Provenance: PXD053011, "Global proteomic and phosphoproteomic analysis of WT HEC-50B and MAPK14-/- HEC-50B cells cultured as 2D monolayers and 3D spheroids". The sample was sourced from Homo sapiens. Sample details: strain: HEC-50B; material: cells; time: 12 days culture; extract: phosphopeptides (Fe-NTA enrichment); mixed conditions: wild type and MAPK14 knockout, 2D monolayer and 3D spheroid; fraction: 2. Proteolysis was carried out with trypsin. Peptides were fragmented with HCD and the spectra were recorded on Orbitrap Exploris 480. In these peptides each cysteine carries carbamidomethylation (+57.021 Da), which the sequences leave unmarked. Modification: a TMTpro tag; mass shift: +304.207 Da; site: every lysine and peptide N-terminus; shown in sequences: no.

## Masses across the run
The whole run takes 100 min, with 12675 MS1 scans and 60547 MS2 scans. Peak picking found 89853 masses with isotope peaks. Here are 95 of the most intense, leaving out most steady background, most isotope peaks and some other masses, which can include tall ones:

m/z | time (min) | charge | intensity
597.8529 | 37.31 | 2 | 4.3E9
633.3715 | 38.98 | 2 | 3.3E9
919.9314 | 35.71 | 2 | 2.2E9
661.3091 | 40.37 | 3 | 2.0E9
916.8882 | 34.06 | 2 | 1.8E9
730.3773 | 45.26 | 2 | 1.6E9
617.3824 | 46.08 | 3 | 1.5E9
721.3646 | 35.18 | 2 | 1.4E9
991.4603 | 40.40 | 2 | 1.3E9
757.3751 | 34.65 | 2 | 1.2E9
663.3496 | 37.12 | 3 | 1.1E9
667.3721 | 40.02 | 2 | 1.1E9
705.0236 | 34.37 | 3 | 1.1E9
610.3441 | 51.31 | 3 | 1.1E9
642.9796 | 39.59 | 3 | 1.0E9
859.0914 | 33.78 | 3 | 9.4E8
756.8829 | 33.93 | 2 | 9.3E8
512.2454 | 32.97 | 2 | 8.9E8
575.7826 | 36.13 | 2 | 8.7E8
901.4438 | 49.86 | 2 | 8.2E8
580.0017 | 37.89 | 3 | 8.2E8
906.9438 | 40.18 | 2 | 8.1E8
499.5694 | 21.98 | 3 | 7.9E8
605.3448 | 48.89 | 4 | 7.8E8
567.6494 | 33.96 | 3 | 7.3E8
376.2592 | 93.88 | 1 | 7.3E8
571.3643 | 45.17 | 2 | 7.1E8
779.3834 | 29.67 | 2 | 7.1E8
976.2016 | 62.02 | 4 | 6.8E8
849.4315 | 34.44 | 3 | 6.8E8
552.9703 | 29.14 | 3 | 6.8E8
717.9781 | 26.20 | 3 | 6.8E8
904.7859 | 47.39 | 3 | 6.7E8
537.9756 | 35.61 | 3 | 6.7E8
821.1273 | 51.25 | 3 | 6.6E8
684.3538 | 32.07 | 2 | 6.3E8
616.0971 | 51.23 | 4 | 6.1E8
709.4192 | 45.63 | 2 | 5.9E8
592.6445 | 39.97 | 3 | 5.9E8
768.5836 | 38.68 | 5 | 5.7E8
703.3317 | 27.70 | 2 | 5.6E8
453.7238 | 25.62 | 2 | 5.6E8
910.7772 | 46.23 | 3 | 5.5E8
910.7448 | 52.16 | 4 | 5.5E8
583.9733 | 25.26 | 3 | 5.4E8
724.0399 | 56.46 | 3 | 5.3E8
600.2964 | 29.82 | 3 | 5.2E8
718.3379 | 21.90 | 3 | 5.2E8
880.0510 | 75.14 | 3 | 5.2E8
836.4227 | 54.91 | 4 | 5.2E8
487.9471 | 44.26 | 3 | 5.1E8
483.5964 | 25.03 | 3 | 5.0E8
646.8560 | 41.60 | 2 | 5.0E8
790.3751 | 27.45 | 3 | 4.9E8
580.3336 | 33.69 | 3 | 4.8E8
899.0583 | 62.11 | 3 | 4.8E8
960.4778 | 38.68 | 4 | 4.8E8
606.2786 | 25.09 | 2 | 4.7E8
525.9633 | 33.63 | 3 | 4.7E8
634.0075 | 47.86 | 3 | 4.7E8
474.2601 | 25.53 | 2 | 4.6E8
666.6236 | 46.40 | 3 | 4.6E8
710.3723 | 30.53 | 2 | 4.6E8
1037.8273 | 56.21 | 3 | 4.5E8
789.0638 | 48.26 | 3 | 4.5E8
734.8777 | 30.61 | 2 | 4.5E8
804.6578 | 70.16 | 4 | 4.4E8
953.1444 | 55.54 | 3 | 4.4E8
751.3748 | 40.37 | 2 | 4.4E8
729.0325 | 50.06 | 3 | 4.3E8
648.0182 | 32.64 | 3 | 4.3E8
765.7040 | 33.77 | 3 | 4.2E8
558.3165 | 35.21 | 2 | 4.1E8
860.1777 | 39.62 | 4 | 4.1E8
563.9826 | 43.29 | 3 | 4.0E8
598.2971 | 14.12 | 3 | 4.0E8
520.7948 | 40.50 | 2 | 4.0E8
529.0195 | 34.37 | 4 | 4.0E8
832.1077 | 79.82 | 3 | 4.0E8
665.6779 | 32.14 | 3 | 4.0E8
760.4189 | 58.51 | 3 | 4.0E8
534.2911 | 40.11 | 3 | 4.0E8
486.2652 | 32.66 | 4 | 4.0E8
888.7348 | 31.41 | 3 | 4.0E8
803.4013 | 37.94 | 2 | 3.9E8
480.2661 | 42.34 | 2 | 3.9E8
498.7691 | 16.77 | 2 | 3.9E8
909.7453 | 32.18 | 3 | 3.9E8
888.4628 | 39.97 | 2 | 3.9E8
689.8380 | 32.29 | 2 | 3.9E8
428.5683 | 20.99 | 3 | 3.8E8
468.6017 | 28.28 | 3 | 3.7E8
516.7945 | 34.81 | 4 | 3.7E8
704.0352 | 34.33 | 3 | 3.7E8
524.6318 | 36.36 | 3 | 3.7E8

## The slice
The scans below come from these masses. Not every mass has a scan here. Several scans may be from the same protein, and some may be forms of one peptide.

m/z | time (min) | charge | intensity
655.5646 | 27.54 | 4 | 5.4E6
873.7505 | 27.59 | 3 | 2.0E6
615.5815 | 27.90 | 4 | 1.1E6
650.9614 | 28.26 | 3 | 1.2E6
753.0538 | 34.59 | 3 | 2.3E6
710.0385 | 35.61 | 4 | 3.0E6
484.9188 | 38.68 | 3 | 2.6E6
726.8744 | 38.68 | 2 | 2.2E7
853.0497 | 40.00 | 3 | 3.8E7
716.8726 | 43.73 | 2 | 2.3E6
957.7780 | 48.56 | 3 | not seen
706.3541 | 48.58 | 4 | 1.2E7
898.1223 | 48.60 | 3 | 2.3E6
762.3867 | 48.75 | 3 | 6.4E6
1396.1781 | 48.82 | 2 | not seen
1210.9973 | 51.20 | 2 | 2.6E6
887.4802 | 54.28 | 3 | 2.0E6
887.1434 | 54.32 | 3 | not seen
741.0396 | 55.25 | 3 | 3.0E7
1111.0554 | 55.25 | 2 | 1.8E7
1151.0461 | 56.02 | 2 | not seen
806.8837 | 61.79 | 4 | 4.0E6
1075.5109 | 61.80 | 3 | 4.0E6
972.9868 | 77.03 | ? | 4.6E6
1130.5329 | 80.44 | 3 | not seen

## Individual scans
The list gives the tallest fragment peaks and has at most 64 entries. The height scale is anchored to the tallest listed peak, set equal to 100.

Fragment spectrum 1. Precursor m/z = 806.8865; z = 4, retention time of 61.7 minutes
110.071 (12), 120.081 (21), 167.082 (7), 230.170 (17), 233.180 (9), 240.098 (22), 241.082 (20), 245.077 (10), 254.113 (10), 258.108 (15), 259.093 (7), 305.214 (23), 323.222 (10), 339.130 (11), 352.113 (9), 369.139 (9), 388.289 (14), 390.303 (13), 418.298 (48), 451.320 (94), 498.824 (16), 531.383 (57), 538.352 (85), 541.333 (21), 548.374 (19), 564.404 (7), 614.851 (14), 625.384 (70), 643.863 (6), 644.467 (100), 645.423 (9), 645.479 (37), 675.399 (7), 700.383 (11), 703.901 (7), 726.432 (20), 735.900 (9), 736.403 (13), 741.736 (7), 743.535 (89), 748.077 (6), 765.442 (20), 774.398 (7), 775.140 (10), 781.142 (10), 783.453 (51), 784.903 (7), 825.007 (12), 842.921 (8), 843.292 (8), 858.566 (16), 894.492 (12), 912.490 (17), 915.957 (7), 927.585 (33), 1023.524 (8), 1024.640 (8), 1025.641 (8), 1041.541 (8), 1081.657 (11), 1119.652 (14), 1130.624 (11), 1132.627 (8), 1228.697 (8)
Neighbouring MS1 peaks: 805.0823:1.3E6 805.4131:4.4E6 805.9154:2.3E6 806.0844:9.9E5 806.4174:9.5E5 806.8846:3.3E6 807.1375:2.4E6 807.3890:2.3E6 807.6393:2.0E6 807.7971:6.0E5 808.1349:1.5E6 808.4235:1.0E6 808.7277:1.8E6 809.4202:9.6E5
Peptide candidates: {"ILLVDS[+79.9663]PGM[+15.9949]GNADDEQQEEGTSSK": "confident, 99%"}
From: General transcription factor 3C polypeptide 4 (GTF3C4, Q9UKN8)
Fragment annotation: 644.47 is b3; 451.32 is y1; 743.54 is b4; 538.35 is y2; 625.38 is y3; 531.38 is b2; 783.45 is y5; 418.30 is b1; 927.59 is b6-H3PO4; 305.21 is whole tag; 240.10 is internal EQ-H2O; 726.43 is y4; 765.44 is y5-H2O; 241.08 is internal EE-H2O; 912.49 is y6; 858.57 is b5; 258.11 is internal EQ; 390.30 is a1; 894.49 is y6-H2O; 1081.66 is b8-H3PO4; 245.08 is internal DE; 1023.52 is y7-H2O; 1025.64 is b7-H3PO4 iso1; 1024.64 is b7-H3PO4; 1228.70 is b9-H3PO4; 1041.54 is y7; 259.09 is internal EE

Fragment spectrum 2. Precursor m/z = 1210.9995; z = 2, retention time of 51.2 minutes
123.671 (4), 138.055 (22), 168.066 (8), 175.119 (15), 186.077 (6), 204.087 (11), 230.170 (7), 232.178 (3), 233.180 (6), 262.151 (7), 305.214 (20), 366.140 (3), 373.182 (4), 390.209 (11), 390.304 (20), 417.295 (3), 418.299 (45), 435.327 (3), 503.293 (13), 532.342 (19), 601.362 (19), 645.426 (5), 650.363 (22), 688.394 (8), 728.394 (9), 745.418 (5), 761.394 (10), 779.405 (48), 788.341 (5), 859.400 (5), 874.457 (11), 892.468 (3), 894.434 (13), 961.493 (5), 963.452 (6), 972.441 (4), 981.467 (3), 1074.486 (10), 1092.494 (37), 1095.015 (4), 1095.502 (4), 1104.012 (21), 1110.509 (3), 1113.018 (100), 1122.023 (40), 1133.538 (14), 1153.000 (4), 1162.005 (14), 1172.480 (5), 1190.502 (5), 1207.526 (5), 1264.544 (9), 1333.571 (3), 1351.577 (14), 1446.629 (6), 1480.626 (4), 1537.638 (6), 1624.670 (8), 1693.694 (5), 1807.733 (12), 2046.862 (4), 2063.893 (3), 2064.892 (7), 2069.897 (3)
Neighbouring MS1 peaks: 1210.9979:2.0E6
Peptide candidates: {"INS[+79.9663]SGESGDES[+79.9663]DEFLQSR": "probable, 95%"}
From: Eukaryotic translation initiation factor 5B (EIF5B, O60841)
Fragment annotation: 779.41 is y6; 418.30 is b1; 1092.49 is y9-H3PO4; 650.36 is y5; 305.21 is whole tag; 390.30 is a1; 601.36 is b3-H3PO4; 532.34 is b2; 175.12 is y1; 1351.58 is y12-H3PO4; 1162.01 is p-H3PO4++; 1133.54 is b9-H3PO4; 894.43 is y7; 503.29 is y4; 874.46 is b6-H3PO4; 390.21 is y3; 761.39 is y6-H2O; 1264.54 is y11-H3PO4; 1624.67 is y15-H3PO4; 688.39 is b4-H3PO4; 262.15 is y2; 963.45 is y8-H3PO4; 1537.64 is y14-H3PO4; 961.49 is b7-H3PO4; 1207.53 is y10-H3PO4; 745.42 is b5-H3PO4; 1480.63 is y13-H3PO4; 972.44 is b6; 373.18 is y3-NH3

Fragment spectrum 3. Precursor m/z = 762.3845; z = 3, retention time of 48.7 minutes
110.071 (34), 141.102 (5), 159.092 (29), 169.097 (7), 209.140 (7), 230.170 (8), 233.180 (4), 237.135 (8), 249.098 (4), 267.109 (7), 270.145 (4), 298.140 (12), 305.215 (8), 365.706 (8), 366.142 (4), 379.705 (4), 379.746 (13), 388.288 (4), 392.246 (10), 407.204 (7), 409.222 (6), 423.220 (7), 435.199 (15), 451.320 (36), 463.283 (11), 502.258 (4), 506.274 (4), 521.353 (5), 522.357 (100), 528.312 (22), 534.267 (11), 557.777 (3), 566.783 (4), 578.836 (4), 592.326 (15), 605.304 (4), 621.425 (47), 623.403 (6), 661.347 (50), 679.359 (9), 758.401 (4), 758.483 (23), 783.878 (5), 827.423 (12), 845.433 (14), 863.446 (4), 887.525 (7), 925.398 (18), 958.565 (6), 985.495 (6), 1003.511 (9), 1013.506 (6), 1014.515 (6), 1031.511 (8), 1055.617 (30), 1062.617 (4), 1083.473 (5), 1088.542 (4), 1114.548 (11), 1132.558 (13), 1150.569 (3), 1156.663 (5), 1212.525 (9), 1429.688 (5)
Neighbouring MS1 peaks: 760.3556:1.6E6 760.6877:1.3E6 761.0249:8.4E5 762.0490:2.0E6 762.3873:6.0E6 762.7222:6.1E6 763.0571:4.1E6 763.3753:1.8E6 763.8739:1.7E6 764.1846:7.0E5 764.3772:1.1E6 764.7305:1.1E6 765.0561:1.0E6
Peptide candidates: {"SAES[+79.9663]PSWTPAEHVAK": "probable, 90%", "SAESPS[+79.9663]WTPAEHVAK": "unlikely, 10%"}
From: Origin recognition complex subunit 1 (ORC1, Q13415)
Fragment annotation (first sequence): 522.36 is y2; 661.35 is b4-H3PO4; 621.43 is y3; 451.32 is y1; 110.07 is imm. H; 1055.62 is y7; 159.09 is imm. W; 758.48 is y4; 528.31 is y7++; 925.40 is b6-H2O; 592.33 is b3; 435.20 is internal PAEH; 845.43 is b6-H3PO4; 1132.56 is b8-H3PO4; 379.75 is y4++; 298.14 is internal PAE; 463.28 is b2; 534.27 is internal PAEHV; 392.25 is b1; 1212.53 is b8-H2O; 305.22 is whole tag; 237.14 is internal HV; 1031.51 is b7-H3PO4; 209.14 is internal HV-CO; 887.53 is y5; 169.10 is internal PA; 267.11 is internal EH; 958.57 is y6; 1156.66 is y8; 1429.69 is b11-H3PO4; 783.88 is b12-H3PO4++; 141.10 is internal PA-CO; 578.84 is y8++; 249.10 is internal EH-H2O; 758.40 is b5-H3PO4; 605.30 is internal PAEHVA; 270.15 is internal TPA

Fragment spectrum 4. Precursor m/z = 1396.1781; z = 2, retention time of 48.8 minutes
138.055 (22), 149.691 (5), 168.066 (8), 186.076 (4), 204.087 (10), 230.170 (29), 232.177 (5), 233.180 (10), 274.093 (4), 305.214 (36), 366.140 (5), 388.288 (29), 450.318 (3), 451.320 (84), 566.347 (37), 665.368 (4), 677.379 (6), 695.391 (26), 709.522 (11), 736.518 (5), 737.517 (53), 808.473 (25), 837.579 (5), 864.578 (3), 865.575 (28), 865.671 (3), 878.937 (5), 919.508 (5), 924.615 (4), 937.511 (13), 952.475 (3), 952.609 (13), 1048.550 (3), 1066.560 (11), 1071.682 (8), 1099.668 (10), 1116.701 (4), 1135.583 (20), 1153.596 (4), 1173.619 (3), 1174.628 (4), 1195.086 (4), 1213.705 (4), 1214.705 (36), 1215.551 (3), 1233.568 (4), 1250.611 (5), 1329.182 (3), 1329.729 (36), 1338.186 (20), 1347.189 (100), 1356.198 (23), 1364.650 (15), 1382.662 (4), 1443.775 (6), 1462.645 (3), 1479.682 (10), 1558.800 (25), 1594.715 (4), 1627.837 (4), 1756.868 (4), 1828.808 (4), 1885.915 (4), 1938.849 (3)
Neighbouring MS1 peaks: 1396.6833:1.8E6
Peptide candidates: {"KQSFDDNDS[+79.9663]EELEDK": "confident, 99%"}
From: Eukaryotic translation initiation factor 5B (EIF5B, O60841)
Fragment annotation: 1347.19 is p-H3PO4++; 451.32 is y1; 737.52 is b1; 566.35 is y2; 1214.71 is b5; 305.21 is whole tag; 1329.73 is b6; 865.58 is b2; 695.39 is y3; 808.47 is y4; 1558.80 is b8; 1135.58 is y7-H3PO4; 1364.65 is y9-H3PO4; 952.61 is b3; 937.51 is y5; 709.52 is a1; 1066.56 is y6; 1479.68 is y10-H3PO4; 1099.67 is b4; 1071.68 is a4; 1443.78 is b7; 677.38 is y3-H2O; 1250.61 is y8-H3PO4; 837.58 is a2; 878.94 is b10-H3PO4++; 919.51 is y5-H2O; 1828.81 is y13-H3PO4; 1233.57 is y7; 1756.87 is b10-H3PO4; 1594.72 is y11-H3PO4; 924.62 is a3; 1885.92 is b11-H3PO4; 1048.55 is y6-H2O; 1215.55 is y7-H2O

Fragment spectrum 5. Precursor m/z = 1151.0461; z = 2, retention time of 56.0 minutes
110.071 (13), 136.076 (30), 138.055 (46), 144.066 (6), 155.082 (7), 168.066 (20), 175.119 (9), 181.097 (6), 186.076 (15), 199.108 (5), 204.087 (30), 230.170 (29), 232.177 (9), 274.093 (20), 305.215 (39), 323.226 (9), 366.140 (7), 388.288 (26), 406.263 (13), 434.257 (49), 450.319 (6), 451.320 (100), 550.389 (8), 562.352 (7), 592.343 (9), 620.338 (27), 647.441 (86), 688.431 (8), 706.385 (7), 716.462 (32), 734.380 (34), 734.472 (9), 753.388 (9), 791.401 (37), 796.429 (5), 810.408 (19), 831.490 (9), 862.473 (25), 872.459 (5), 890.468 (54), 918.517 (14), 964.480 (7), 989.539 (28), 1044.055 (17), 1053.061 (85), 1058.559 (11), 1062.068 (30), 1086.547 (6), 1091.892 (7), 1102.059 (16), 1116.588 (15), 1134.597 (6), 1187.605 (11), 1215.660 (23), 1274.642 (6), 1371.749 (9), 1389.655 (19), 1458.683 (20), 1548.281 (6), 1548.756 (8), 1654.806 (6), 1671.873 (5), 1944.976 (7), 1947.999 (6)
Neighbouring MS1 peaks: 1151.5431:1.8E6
Peptide candidates: {"EWNGVVS[+79.9663]ESDS[+79.9663]PVK": "probable, 85%", "another sequence or form": "unlikely, 15%"}
From: DNA ligase 1 (LIG1, P18858)
Fragment annotation: 451.32 is y1; 647.44 is y3; 890.47 is b5; 434.26 is b1; 305.22 is whole tag; 791.40 is b4; 734.38 is b3; 716.46 is y4-H3PO4; 989.54 is b6; 620.34 is b2; 862.47 is a5; 1389.66 is b10-H3PO4; 1102.06 is p-H3PO4++; 918.52 is y6-H3PO4; 406.26 is a1; 1058.56 is b7-H3PO4; 1187.61 is b8-H3PO4; 592.34 is a2; 831.49 is y5-H3PO4; 550.39 is y2; 366.14 is internal VVS[+79.9663]; 706.39 is a3; 1274.64 is b9-H3PO4; 872.46 is b5-H2O; 796.43 is y4-H2O

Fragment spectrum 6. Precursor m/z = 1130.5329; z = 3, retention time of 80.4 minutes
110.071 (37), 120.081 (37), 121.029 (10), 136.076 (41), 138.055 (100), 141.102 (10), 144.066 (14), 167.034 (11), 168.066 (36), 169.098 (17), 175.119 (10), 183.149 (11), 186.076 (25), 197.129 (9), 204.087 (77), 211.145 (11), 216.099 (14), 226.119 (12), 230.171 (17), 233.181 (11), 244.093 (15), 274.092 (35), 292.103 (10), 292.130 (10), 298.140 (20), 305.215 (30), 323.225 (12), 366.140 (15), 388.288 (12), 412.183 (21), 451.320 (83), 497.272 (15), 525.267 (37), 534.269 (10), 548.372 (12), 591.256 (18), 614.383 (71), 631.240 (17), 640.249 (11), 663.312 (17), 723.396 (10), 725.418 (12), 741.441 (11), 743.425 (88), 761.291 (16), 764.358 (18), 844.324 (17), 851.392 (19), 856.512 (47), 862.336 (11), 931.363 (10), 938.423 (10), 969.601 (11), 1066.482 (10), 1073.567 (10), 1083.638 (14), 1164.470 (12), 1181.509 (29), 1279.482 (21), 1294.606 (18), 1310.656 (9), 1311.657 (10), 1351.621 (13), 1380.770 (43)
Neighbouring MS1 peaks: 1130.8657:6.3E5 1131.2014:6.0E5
Peptide candidates: {"S[+79.9663]CETSSQDLGFSYYPAENLIEYK": "confident, 99%"}
From: PHD finger protein 10 (PHF10, Q8WUB8)
Fragment annotation: 743.43 is y3; 451.32 is y1; 614.38 is y2; 856.51 is y4; 1380.77 is y9; 136.08 is imm. Y; 525.27 is internal PAENL; 120.08 is imm. F; 305.22 is whole tag; 1181.51 is b8-H3PO4; 1279.48 is b8; 412.18 is internal PAEN; 298.14 is internal PAE; 851.39 is b5-H3PO4; 764.36 is b4-H3PO4; 1294.61 is b9-H3PO4; 169.10 is internal PA; 844.32 is b4-H2O; 663.31 is b3-H3PO4; 761.29 is b3; 244.09 is internal QD; 1083.64 is y6; 216.10 is internal SQ; 1351.62 is b10-H3PO4; 1164.47 is b7; 725.42 is y3-H2O; 969.60 is y5; 862.34 is b4; 292.13 is internal GFS; 141.10 is internal PA-CO; 1066.48 is b7-H3PO4; 931.36 is b5-H2O; 938.42 is b6-H3PO4; 534.27 is b2-H3PO4

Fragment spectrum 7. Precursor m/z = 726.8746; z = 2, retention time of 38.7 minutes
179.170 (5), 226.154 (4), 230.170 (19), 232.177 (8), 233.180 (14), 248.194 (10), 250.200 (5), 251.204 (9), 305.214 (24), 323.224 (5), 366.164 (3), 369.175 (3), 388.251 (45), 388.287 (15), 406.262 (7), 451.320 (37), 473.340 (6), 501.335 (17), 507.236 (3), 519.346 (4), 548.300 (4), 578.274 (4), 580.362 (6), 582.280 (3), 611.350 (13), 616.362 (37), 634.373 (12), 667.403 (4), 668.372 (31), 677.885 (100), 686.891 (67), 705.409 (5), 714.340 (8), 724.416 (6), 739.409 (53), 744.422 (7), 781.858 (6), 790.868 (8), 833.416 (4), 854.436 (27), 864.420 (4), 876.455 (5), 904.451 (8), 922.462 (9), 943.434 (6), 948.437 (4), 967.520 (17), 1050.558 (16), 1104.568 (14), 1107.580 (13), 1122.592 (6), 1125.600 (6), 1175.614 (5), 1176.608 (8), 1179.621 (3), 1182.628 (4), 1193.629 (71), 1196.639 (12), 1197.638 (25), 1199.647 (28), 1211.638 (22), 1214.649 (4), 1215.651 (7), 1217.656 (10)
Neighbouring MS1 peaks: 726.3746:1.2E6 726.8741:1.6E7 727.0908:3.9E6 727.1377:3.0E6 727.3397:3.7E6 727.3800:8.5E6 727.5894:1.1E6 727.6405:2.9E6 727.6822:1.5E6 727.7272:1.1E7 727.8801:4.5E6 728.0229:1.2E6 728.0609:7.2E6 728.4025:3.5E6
Peptide candidates: {"T[+79.9663]IDAGCK": "confident, 99%"}
From: Dual specificity mitogen-activated protein kinase kinase 6 (MAP2K6, P52564)
Fragment annotation: 677.89 is p-H3PO4++; 739.41 is y4; 451.32 is y1; 616.36 is b3-H3PO4; 668.37 is y3; 854.44 is y5; 305.21 is whole tag; 501.34 is b2-H3PO4; 967.52 is y6; 611.35 is y2; 904.45 is b6-H3PO4; 714.34 is b3; 744.42 is b5-H3PO4

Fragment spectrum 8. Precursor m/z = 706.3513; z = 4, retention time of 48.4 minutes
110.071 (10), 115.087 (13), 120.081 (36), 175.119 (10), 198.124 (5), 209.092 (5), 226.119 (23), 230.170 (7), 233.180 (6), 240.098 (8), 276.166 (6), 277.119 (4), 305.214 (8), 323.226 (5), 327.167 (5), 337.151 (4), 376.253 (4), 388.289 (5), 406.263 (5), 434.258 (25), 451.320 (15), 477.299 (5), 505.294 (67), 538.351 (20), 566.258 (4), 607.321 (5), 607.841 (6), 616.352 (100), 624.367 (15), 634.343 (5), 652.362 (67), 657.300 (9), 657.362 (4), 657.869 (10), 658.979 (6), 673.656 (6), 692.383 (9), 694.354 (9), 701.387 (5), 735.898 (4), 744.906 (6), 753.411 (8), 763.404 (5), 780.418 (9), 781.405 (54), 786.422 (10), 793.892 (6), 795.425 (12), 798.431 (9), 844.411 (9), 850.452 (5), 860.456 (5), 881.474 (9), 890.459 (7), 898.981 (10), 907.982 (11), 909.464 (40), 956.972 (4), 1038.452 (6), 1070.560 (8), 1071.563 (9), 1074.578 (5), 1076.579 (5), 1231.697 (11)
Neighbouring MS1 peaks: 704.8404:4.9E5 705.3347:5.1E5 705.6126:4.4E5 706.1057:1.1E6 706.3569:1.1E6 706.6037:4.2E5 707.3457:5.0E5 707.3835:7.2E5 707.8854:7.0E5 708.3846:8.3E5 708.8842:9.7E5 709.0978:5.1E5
Peptide candidates: {"EAFEQPQTSST[+79.9663]PPRDLDSK isolated at M+1": "probable, 90%", "EAFEQPQTSS[+79.9663]TPPRDLDSK isolated at M+1": "unlikely, 5%"}
From: Dual specificity mitogen-activated protein kinase kinase 6 (MAP2K6, P52564)
Fragment annotation (first sequence): 616.35 is y8++; 505.29 is b2; 652.36 is b3; 781.41 is b4; 909.46 is b5; 120.08 is imm. F; 434.26 is b1; 226.12 is internal QP; 538.35 is y2; 624.37 is a3; 451.32 is y1; 795.43 is y12-H3PO4++; 907.98 is y14-H3PO4++; 1231.70 is y8; 657.87 is y9-H3PO4++; 881.47 is a5; 694.35 is internal PPRDLD; 844.41 is y12++; 753.41 is a4; 305.21 is whole tag; 607.84 is y8-NH3++; 793.89 is y11++; 744.91 is y11-H3PO4++; 198.12 is internal QP-CO; 701.39 is y10-H3PO4++; 406.26 is a1; 477.30 is a2; 327.17 is internal PQT; 277.12 is internal FE; 956.97 is y14++

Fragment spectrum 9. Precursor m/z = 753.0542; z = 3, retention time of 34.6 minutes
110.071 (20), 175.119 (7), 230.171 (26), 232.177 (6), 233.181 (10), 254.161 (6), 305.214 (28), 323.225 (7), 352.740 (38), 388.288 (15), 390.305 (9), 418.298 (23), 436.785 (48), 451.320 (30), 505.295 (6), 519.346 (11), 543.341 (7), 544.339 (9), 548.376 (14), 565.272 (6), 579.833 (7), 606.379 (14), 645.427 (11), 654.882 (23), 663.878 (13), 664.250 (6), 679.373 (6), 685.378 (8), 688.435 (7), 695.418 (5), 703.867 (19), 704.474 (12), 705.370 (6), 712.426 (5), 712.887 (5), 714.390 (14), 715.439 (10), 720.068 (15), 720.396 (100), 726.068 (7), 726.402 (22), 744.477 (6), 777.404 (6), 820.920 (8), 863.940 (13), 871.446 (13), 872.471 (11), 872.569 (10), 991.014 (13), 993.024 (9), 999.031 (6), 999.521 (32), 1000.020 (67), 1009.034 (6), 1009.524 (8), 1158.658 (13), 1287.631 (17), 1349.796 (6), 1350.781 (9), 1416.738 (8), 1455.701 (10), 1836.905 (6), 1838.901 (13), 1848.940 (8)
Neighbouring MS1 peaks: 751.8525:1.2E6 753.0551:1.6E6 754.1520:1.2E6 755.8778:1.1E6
Peptide candidates: {"ITSHEEGGGDVS[+79.9663]PRK": "confident, 99%"}
From: Isoform 3 of Ligand-dependent corepressor (LCOR, Q96JN0-3)
Fragment annotation: 720.40 is p-H3PO4+++; 436.79 is y5-H3PO4++; 352.74 is y3++; 451.32 is y1; 305.21 is whole tag; 418.30 is b1; 110.07 is imm. H; 606.38 is b3; 1158.66 is y9-H3PO4; 871.45 is y14-H3PO4++; 704.47 is y3; 872.47 is b5; 519.35 is b2; 1455.70 is b12-H3PO4; 872.57 is y5-H3PO4; 390.31 is a1; 1416.74 is y11-H3PO4; 820.92 is y13-H3PO4++; 579.83 is y9-H3PO4++; 777.40 is y12-H3PO4++; 254.16 is internal PR

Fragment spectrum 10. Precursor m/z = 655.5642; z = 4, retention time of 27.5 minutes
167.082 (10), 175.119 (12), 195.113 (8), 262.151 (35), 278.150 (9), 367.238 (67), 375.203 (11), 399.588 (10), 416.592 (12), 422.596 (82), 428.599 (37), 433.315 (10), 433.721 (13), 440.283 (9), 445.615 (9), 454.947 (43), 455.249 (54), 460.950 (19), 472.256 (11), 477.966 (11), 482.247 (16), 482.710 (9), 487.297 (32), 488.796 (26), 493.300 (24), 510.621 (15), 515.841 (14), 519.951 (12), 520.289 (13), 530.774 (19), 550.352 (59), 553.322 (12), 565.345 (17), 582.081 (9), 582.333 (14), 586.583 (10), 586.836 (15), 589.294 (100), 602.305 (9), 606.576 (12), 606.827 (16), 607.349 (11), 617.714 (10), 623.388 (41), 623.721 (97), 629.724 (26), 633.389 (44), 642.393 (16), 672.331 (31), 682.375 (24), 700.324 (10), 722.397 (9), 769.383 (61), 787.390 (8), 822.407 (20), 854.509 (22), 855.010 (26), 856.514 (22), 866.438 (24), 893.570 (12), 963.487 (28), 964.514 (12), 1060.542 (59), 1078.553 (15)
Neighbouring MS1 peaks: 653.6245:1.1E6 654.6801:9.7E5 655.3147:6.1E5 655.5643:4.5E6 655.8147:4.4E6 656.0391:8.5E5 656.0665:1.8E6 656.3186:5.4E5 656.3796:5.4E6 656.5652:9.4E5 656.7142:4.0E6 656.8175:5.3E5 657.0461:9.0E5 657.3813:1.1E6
Peptide candidates: {"RKHS[+79.9663]PS[+79.9663]PPPPT[+79.9663]PTESR": "confident, 98%"}
From: SWI/SNF complex subunit SMARCC1 (SMARCC1, Q92922)
Fragment annotation: 589.29 is y5; 769.38 is y7-H3PO4; 550.35 is b4-H3PO4++; 1060.54 is y10-H3PO4; 262.15 is y2; 672.33 is y6-H3PO4; 963.49 is y9-H3PO4; 682.38 is b6-H3PO4++; 866.44 is y8-H3PO4; 530.77 is y10-H3PO4++; 482.25 is y9-H3PO4++; 515.84 is b3++; 433.72 is y8-H3PO4++; 175.12 is y1; 482.71 is y8++

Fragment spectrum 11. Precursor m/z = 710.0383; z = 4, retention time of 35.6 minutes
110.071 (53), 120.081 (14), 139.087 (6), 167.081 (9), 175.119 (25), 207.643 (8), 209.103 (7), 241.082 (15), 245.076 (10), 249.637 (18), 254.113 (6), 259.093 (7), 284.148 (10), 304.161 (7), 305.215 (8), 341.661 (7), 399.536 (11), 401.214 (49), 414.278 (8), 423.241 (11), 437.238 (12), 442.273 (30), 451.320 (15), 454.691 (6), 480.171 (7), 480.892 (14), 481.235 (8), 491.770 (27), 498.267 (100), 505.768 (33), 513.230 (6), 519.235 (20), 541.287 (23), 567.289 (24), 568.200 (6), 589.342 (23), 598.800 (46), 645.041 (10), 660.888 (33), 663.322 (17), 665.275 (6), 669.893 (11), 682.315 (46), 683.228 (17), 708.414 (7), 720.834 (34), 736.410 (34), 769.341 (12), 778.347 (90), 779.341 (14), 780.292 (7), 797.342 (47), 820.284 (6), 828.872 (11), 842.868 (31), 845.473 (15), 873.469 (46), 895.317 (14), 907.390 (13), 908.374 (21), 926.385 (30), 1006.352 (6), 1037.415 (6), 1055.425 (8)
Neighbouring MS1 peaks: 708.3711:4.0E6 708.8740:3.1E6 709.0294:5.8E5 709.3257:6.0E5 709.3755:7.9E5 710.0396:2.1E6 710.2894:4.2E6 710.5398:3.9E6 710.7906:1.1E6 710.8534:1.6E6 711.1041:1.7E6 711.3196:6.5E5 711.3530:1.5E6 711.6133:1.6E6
Peptide candidates: {"HFFHHADEDDEEEDDS[+79.9663]PPER": "confident, 99%"}
From: Inositol hexakisphosphate and diphosphoinositol-pentakisphosphate kinase 2 (PPIP5K2, O43314)
Fragment annotation: 498.27 is y4; 778.35 is b10++; 110.07 is imm. H; 401.21 is y3; 797.34 is y7-H3PO4; 682.32 is y6-H3PO4; 598.80 is b7++; 873.47 is b4; 736.41 is b3; 720.83 is b9++; 505.77 is b5++; 842.87 is b11++; 442.27 is b1; 926.39 is y8-H3PO4; 175.12 is y1; 567.29 is y5-H3PO4; 541.29 is b6++; 589.34 is b2; 519.24 is b10+++; 249.64 is y4++; 663.32 is b8++; 845.47 is a4; 241.08 is internal EE-H2O; 480.89 is b9+++; 895.32 is y7; 120.08 is imm. F; 907.39 is b12++; 769.34 is b10-H2O++; 437.24 is b4++; 399.54 is b7+++; 284.15 is y5-H3PO4++; 245.08 is internal DE; 414.28 is a1; 481.24 is y4-NH3; 1055.43 is y9-H3PO4; 305.22 is whole tag; 341.66 is y6-H3PO4++; 780.29 is y6; 259.09 is internal EE; 209.10 is internal HA; 708.41 is a3; 304.16 is y2; 568.20 is y9-H2O++; 1006.35 is y8-H2O

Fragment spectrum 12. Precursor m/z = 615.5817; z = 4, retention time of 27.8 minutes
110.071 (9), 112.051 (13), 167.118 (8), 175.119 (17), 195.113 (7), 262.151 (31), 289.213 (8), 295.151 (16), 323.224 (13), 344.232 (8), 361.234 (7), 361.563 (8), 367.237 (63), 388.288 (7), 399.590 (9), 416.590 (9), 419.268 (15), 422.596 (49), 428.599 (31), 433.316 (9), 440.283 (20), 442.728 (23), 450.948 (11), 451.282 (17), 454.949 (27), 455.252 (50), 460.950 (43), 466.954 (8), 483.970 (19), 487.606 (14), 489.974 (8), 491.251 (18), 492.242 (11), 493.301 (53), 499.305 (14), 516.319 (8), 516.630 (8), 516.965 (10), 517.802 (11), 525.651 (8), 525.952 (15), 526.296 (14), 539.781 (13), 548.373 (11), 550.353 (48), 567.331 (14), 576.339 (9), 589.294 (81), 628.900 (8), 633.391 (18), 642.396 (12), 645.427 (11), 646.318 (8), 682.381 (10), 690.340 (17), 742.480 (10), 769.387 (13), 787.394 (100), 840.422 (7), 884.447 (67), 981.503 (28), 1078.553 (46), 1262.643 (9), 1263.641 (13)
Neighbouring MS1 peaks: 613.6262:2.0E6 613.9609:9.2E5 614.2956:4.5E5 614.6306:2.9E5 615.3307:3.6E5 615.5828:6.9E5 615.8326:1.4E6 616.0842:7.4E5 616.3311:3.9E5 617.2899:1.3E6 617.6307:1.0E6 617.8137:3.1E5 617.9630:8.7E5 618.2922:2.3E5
Compared with scan 10, this peptide measures about 159.93 Da lighter. Recurring here: scan 10's y1, y2 and y5.
Peptide candidates: {"RKHS[+79.9663]PSPPPPTPTESR": "confident, 99%"}
From: SWI/SNF complex subunit SMARCC1 (SMARCC1, Q92922)
Fragment annotation: 787.39 is y7; 589.29 is y5; 884.45 is y8; 550.35 is b4-H3PO4++; 1078.55 is y10; 262.15 is y2; 981.50 is y9; 442.73 is y8++; 491.25 is y9++; 175.12 is y1; 690.34 is y6; 295.15 is y5++; 539.78 is y10++; 769.39 is y7-H2O; 1263.64 is y12 iso1; 642.40 is b6-H3PO4++; 492.24 is y4; 682.38 is b6-H2O++; 1262.64 is y12; 433.32 is a1; 110.07 is imm. H; 344.23 is b3+++; 167.12 is internal PP-CO; 195.11 is internal PP

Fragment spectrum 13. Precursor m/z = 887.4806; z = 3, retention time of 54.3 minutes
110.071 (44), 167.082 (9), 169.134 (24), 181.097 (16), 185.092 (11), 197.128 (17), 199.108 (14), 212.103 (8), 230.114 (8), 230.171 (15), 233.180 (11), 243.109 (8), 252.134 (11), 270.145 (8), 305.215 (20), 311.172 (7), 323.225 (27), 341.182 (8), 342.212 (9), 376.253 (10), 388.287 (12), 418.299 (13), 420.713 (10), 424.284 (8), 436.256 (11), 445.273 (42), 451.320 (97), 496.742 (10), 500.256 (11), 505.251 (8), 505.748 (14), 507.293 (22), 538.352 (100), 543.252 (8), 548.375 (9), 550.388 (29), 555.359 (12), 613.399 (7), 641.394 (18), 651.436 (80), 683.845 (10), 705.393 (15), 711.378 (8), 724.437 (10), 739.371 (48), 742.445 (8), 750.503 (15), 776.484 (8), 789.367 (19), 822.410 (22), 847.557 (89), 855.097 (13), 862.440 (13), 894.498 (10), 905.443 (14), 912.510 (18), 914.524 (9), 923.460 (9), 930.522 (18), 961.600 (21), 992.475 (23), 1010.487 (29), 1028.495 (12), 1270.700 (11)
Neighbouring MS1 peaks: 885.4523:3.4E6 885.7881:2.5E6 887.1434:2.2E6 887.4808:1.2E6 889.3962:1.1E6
Peptide candidates: {"AS[+79.9663]PVTTSPTAATTQNPVLSK isolated at M+1": "confident, 99%"}
From: Isoform 3 of Ligand-dependent corepressor (LCOR, Q96JN0-3) (or a close relative)
Fragment annotation: 538.35 is y2; 451.32 is y1; 847.56 is y5; 651.44 is y3; 739.37 is b4; 445.27 is b2-H3PO4; 1010.49 is b7-H2O; 169.13 is internal PV-CO; 822.41 is b5-H2O; 961.60 is y6; 305.22 is whole tag; 930.52 is b7-H3PO4; 641.39 is b4-H3PO4; 197.13 is internal PV; 181.10 is internal PT-H2O; 750.50 is y4; 199.11 is internal PT; 1028.50 is b7; 252.13 is internal PTA-H2O; 1270.70 is b11-H3PO4; 185.09 is internal SP; 376.25 is b1; 167.08 is internal SP-H2O; 923.46 is b6-H2O; 711.38 is a4; 543.25 is b2; 270.15 is internal PTA; 742.45 is b5-H3PO4; 424.28 is y5++; 230.11 is internal TQ; 341.18 is internal PTAA; 243.11 is internal QN; 212.10 is internal NP; 311.17 is internal NPV

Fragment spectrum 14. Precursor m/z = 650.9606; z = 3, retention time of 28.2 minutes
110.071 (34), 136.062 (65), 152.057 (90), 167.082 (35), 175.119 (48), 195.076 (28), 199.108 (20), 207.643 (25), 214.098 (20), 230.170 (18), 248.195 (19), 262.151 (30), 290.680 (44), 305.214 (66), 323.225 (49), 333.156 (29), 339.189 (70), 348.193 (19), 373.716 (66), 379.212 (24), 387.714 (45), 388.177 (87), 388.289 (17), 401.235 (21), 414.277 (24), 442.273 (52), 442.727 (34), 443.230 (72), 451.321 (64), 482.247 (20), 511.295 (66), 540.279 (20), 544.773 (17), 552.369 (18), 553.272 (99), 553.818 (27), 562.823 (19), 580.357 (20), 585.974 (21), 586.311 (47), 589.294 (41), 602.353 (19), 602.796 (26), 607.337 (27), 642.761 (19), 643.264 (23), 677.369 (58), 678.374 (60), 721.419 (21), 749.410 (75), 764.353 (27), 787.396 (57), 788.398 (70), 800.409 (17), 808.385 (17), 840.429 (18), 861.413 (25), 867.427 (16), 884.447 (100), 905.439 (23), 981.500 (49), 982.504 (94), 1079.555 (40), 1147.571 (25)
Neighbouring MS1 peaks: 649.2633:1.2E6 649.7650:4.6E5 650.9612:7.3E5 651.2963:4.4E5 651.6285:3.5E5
Relative to scan 12, this peptide measures about 508.44 Da lighter. The peaks in common include scan 12's y1, y2, y5, y7, y8, y8++ and y9.
Peptide candidates: {"HS[+79.9663]PS[+79.9663]PPPPTPTESR": "confident, 99%"}
From: SWI/SNF complex subunit SMARCC1 (SMARCC1, Q92922)
Fragment annotation: 884.45 is y8; 388.18 is b4-H3PO4++; 305.21 is whole tag; 511.30 is b2-H3PO4; 787.40 is y7; 442.27 is b1; 981.50 is y9; 175.12 is y1; 589.29 is y5; 442.73 is y8++; 110.07 is imm. H; 262.15 is y2; 1147.57 is y11-H3PO4; 414.28 is a1; 482.25 is y9-H2O++; 867.43 is y8-NH3

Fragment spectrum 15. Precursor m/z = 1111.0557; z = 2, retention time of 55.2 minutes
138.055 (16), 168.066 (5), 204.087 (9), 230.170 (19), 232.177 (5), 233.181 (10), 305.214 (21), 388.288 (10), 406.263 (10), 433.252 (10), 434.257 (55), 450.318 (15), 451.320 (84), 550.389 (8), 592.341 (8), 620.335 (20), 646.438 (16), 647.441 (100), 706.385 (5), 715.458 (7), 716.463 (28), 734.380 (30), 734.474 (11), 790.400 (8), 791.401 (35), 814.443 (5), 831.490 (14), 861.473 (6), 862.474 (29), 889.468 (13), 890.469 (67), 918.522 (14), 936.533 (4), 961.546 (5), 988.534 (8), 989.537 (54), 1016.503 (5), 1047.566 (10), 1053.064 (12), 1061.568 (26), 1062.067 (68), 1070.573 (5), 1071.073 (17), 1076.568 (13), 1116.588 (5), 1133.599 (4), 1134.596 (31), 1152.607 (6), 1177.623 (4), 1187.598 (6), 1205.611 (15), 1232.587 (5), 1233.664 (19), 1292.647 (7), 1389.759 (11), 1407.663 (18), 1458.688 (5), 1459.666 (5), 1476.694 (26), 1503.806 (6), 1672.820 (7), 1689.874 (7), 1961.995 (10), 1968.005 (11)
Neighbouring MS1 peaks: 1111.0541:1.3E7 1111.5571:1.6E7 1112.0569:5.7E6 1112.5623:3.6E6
Relative to scan 5, this peptide measures about 79.98 Da lighter. Recurring here: scan 5's b2, b3, b4, b5, b6, y1, y2 and y3.
Peptide candidates: {"EWNGVVSESDS[+79.9663]PVK": "confident, 99%"}
From: DNA ligase 1 (LIG1, P18858)
Fragment annotation: 647.44 is y3; 451.32 is y1; 1062.07 is p-H3PO4++; 890.47 is b5; 434.26 is b1; 989.54 is b6; 791.40 is b4; 1134.60 is y8-H3PO4; 734.38 is b3; 862.47 is a5; 716.46 is y4-H3PO4; 1476.69 is b11-H3PO4; 305.21 is whole tag; 620.34 is b2; 1233.66 is y9-H3PO4; 1407.66 is b10; 1205.61 is b8; 831.49 is y5-H3PO4; 918.52 is y6-H3PO4; 1076.57 is b7; 1389.76 is y11-H3PO4; 406.26 is a1; 1047.57 is y7-H3PO4; 592.34 is a2; 550.39 is y2; 1672.82 is b13-H3PO4; 1292.65 is b9; 1689.87 is y13-H3PO4; 1187.60 is b8-H2O; 1503.81 is y12-H3PO4; 814.44 is y4; 706.39 is a3; 961.55 is a6; 1016.50 is y6; 1177.62 is a8

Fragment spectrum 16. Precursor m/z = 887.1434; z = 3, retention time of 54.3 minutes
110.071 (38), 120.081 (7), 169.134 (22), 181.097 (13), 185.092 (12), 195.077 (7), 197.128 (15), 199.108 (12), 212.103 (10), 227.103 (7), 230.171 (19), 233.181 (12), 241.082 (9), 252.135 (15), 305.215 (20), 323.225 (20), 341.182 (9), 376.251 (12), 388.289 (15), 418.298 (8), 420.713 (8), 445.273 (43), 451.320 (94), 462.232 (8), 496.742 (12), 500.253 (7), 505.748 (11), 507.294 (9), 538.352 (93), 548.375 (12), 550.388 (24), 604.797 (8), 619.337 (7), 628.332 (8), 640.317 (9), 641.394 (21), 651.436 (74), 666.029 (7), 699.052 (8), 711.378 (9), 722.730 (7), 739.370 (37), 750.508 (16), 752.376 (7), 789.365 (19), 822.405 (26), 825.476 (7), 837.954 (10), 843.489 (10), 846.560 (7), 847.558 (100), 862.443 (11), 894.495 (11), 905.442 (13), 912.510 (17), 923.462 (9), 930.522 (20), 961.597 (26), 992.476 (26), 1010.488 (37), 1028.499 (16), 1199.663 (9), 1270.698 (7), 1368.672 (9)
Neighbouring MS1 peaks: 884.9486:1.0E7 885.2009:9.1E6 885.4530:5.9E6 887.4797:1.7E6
Peptide candidates: {"AS[+79.9663]PVTTSPTAATTQNPVLSK": "confident, 99%"}
From: Isoform 3 of Ligand-dependent corepressor (LCOR, Q96JN0-3) (or a close relative)
Fragment annotation: 847.56 is y5; 451.32 is y1; 538.35 is y2; 651.44 is y3; 445.27 is b2-H3PO4; 739.37 is b4; 1010.49 is b7-H2O; 822.41 is b5-H2O; 961.60 is y6; 169.13 is internal PV-CO; 641.39 is b4-H3PO4; 305.22 is whole tag; 930.52 is b7-H3PO4; 1028.50 is b7; 750.51 is y4; 197.13 is internal PV; 181.10 is internal PT-H2O; 185.09 is internal SP; 376.25 is b1; 199.11 is internal PT; 843.49 is b6-H3PO4; 212.10 is internal NP; 711.38 is a4; 923.46 is b6-H2O; 1368.67 is b11; 341.18 is internal PTAA; 1199.66 is b10-H3PO4; 1270.70 is b11-H3PO4

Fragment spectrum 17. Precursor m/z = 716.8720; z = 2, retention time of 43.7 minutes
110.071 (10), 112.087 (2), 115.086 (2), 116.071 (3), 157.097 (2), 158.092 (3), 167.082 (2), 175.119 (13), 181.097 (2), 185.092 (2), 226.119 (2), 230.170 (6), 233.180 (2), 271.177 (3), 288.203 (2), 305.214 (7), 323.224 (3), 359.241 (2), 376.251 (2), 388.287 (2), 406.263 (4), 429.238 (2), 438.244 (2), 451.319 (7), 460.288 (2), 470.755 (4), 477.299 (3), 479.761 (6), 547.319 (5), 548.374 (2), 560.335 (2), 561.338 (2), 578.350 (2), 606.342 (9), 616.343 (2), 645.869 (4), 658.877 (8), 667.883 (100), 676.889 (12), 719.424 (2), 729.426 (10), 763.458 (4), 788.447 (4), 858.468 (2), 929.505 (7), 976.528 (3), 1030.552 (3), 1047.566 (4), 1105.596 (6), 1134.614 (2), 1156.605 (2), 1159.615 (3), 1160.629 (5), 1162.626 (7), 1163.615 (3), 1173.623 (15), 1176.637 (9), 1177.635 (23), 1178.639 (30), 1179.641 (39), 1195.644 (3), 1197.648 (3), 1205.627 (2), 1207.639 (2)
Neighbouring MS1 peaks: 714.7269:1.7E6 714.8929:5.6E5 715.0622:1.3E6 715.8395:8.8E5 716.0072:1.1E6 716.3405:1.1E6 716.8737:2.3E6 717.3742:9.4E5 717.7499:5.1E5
Peptide candidates: {"TAEIS[+79.9663]STALR": "confident, 98%"}
From: Inositol hexakisphosphate and diphosphoinositol-pentakisphosphate kinase 2 (PPIP5K2, O43314)
Fragment annotation: 667.88 is p-H3PO4++; 175.12 is y1; 729.43 is y7-H3PO4; 606.34 is b3; 929.51 is y9-H3PO4; 305.21 is whole tag; 547.32 is y5; 406.26 is b1; 1047.57 is b8-H3PO4; 788.45 is b5-H3PO4; 477.30 is b2; 158.09 is y1-NH3; 976.53 is b7-H3PO4; 271.18 is y2-NH3; 460.29 is y4; 719.42 is b4; 112.09 is imm. R-NH3; 858.47 is y8-H3PO4; 359.24 is y3; 616.34 is y6-H3PO4; 578.35 is a3; 288.20 is y2

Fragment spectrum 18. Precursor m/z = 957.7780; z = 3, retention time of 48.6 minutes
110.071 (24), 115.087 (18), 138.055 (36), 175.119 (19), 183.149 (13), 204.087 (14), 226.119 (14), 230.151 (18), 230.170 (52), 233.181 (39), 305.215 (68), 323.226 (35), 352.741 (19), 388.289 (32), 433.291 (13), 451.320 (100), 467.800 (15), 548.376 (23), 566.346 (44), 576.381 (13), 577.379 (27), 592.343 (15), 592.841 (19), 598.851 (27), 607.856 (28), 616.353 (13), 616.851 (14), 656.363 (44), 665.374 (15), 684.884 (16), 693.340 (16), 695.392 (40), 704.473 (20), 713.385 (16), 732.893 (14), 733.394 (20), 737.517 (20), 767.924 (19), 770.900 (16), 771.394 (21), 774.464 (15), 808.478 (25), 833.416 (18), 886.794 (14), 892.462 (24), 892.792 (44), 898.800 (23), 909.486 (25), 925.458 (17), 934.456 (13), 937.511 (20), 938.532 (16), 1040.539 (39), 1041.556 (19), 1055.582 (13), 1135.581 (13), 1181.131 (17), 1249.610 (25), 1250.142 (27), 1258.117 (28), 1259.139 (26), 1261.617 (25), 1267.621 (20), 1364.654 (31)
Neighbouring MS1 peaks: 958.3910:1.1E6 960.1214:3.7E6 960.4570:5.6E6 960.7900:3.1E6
Relative to scan 4, the neutral mass is about 79.97 Da heavier. Shared peaks include that scan's b1, y1, y2, y3, y4 and y5.
Peptide candidates: {"KQS[+79.9663]FDDNDS[+79.9663]EELEDK": "confident, 99%"}
From: Eukaryotic translation initiation factor 5B (EIF5B, O60841)
Fragment annotation: 451.32 is y1; 305.22 is whole tag; 656.36 is b6-H3PO4++; 566.35 is y2; 695.39 is y3; 1364.65 is y9-H3PO4; 598.85 is b5-H3PO4++; 808.48 is y4; 737.52 is b1; 937.51 is y5; 713.39 is b7-H3PO4++; 770.90 is b8-H3PO4++; 467.80 is b3-H3PO4++; 1135.58 is y7-H3PO4; 433.29 is b2++

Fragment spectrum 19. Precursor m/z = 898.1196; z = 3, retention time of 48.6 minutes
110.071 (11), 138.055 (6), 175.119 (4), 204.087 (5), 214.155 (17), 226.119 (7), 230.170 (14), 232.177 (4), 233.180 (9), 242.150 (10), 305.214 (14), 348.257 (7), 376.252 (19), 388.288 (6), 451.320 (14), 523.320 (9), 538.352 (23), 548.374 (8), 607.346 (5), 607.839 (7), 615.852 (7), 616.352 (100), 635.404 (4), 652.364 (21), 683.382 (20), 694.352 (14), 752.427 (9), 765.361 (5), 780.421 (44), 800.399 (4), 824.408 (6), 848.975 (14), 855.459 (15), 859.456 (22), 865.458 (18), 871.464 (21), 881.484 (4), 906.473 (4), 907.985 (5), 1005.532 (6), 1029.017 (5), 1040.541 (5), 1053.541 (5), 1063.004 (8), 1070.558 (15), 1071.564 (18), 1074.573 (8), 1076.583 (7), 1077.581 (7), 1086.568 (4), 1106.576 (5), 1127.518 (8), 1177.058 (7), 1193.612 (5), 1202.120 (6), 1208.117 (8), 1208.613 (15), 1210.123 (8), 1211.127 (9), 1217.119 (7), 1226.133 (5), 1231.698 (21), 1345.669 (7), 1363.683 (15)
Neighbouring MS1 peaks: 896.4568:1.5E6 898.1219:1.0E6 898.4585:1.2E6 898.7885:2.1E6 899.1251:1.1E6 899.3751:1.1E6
Peptide candidates: {"AFEQPQTSST[+79.9663]PPRDLDSK": "likely, 80%", "AFEQPQTSS[+79.9663]TPPRDLDSK": "unlikely, 15%"}
From: Dual specificity mitogen-activated protein kinase kinase 6 (MAP2K6, P52564)
Fragment annotation (first sequence): 616.35 is y8++; 780.42 is b4; 538.35 is y2; 859.46 is b5-H2O; 652.36 is b3; 1231.70 is y8; 376.25 is b1; 865.46 is p-H3PO4+++; 1363.68 is b10-H3PO4; 694.35 is internal PPRDLD; 305.21 is whole tag; 451.32 is y1; 752.43 is a4; 523.32 is b2; 607.84 is y8-NH3++; 348.26 is a1; 226.12 is internal QP; 1005.53 is b6; 1106.58 is b7; 1029.02 is b16-H3PO4++; 607.35 is y8-H2O++; 1193.61 is b8; 907.99 is y14-H3PO4++; 881.48 is y5

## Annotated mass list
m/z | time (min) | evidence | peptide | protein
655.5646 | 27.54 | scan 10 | RKHS[+79.9663]PS[+79.9663]PPPPT[+79.9663]PTESR | SMARCC1
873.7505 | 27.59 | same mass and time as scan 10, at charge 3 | RKHS[+79.9663]PS[+79.9663]PPPPT[+79.9663]PTESR | SMARCC1
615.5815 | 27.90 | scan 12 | RKHS[+79.9663]PSPPPPTPTESR | SMARCC1
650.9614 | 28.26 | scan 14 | HS[+79.9663]PS[+79.9663]PPPPTPTESR | SMARCC1
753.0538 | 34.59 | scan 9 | ITSHEEGGGDVS[+79.9663]PRK | LCOR
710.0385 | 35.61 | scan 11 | HFFHHADEDDEEEDDS[+79.9663]PPER | PPIP5K2
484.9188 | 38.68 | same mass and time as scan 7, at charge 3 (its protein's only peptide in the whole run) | T[+79.9663]IDAGCK | MAP2K6 (rests on one peptide)
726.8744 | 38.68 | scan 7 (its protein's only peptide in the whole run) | T[+79.9663]IDAGCK | MAP2K6 (rests on one peptide)
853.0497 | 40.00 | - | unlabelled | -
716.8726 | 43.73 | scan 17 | TAEIS[+79.9663]STALR | PPIP5K2
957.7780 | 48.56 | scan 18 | KQS[+79.9663]FDDNDS[+79.9663]EELEDK | EIF5B
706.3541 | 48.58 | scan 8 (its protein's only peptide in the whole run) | EAFEQPQTSST[+79.9663]PPRDLDSK isolated at M+1 (site uncertain) | MAP2K6 (rests on one peptide)
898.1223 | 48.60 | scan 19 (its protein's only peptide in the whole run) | AFEQPQTSST[+79.9663]PPRDLDSK (site uncertain) | MAP2K6 (rests on one peptide)
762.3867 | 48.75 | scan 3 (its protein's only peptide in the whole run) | SAES[+79.9663]PSWTPAEHVAK (site uncertain) | ORC1 (rests on one peptide)
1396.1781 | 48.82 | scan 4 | KQSFDDNDS[+79.9663]EELEDK | EIF5B
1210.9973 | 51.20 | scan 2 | INS[+79.9663]SGESGDES[+79.9663]DEFLQSR | EIF5B
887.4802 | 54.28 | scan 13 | AS[+79.9663]PVTTSPTAATTQNPVLSK isolated at M+1 | LCOR (or a close relative)
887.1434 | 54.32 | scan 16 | AS[+79.9663]PVTTSPTAATTQNPVLSK | LCOR (or a close relative)
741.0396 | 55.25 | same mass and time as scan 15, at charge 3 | EWNGVVSESDS[+79.9663]PVK | LIG1
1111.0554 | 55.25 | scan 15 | EWNGVVSESDS[+79.9663]PVK | LIG1
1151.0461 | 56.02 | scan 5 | EWNGVVS[+79.9663]ESDS[+79.9663]PVK | LIG1
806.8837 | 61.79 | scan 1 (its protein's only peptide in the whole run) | ILLVDS[+79.9663]PGM[+15.9949]GNADDEQQEEGTSSK | GTF3C4 (rests on one peptide)
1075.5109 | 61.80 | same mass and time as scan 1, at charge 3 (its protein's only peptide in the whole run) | ILLVDS[+79.9663]PGM[+15.9949]GNADDEQQEEGTSSK | GTF3C4 (rests on one peptide)
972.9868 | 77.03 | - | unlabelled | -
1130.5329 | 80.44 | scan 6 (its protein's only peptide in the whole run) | S[+79.9663]CETSSQDLGFSYYPAENLIEYK | PHF10 (rests on one peptide)

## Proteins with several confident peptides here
- Scans 2, 4 and 18: 2 peptides of Eukaryotic translation initiation factor 5B (EIF5B, O60841). These scans cover residues 105-119 and 180-197 of its 1220 residues.
- Scans 7, 8 and 19: 3 peptides of Dual specificity mitogen-activated protein kinase kinase 6 (MAP2K6, P52564). These scans cover residues 18-36 and 211-217 of its 334 residues.
- Scans 9, 13 and 16: 2 peptides of Isoform 3 of Ligand-dependent corepressor (LCOR, Q96JN0-3). These scans cover residues 36-55 and 572-586 of its 1557 residues. 1 of the peptides could also come from a close relative.
- Scans 10, 12 and 14: 2 peptides of SWI/SNF complex subunit SMARCC1 (SMARCC1, Q92922). These scans cover residues 325-340 of its 1105 residues.
- Scans 11 and 17: 2 peptides of Inositol hexakisphosphate and diphosphoinositol-pentakisphosphate kinase 2 (PPIP5K2, O43314). These scans cover residues 23-42 and 1161-1170 of its 1243 residues.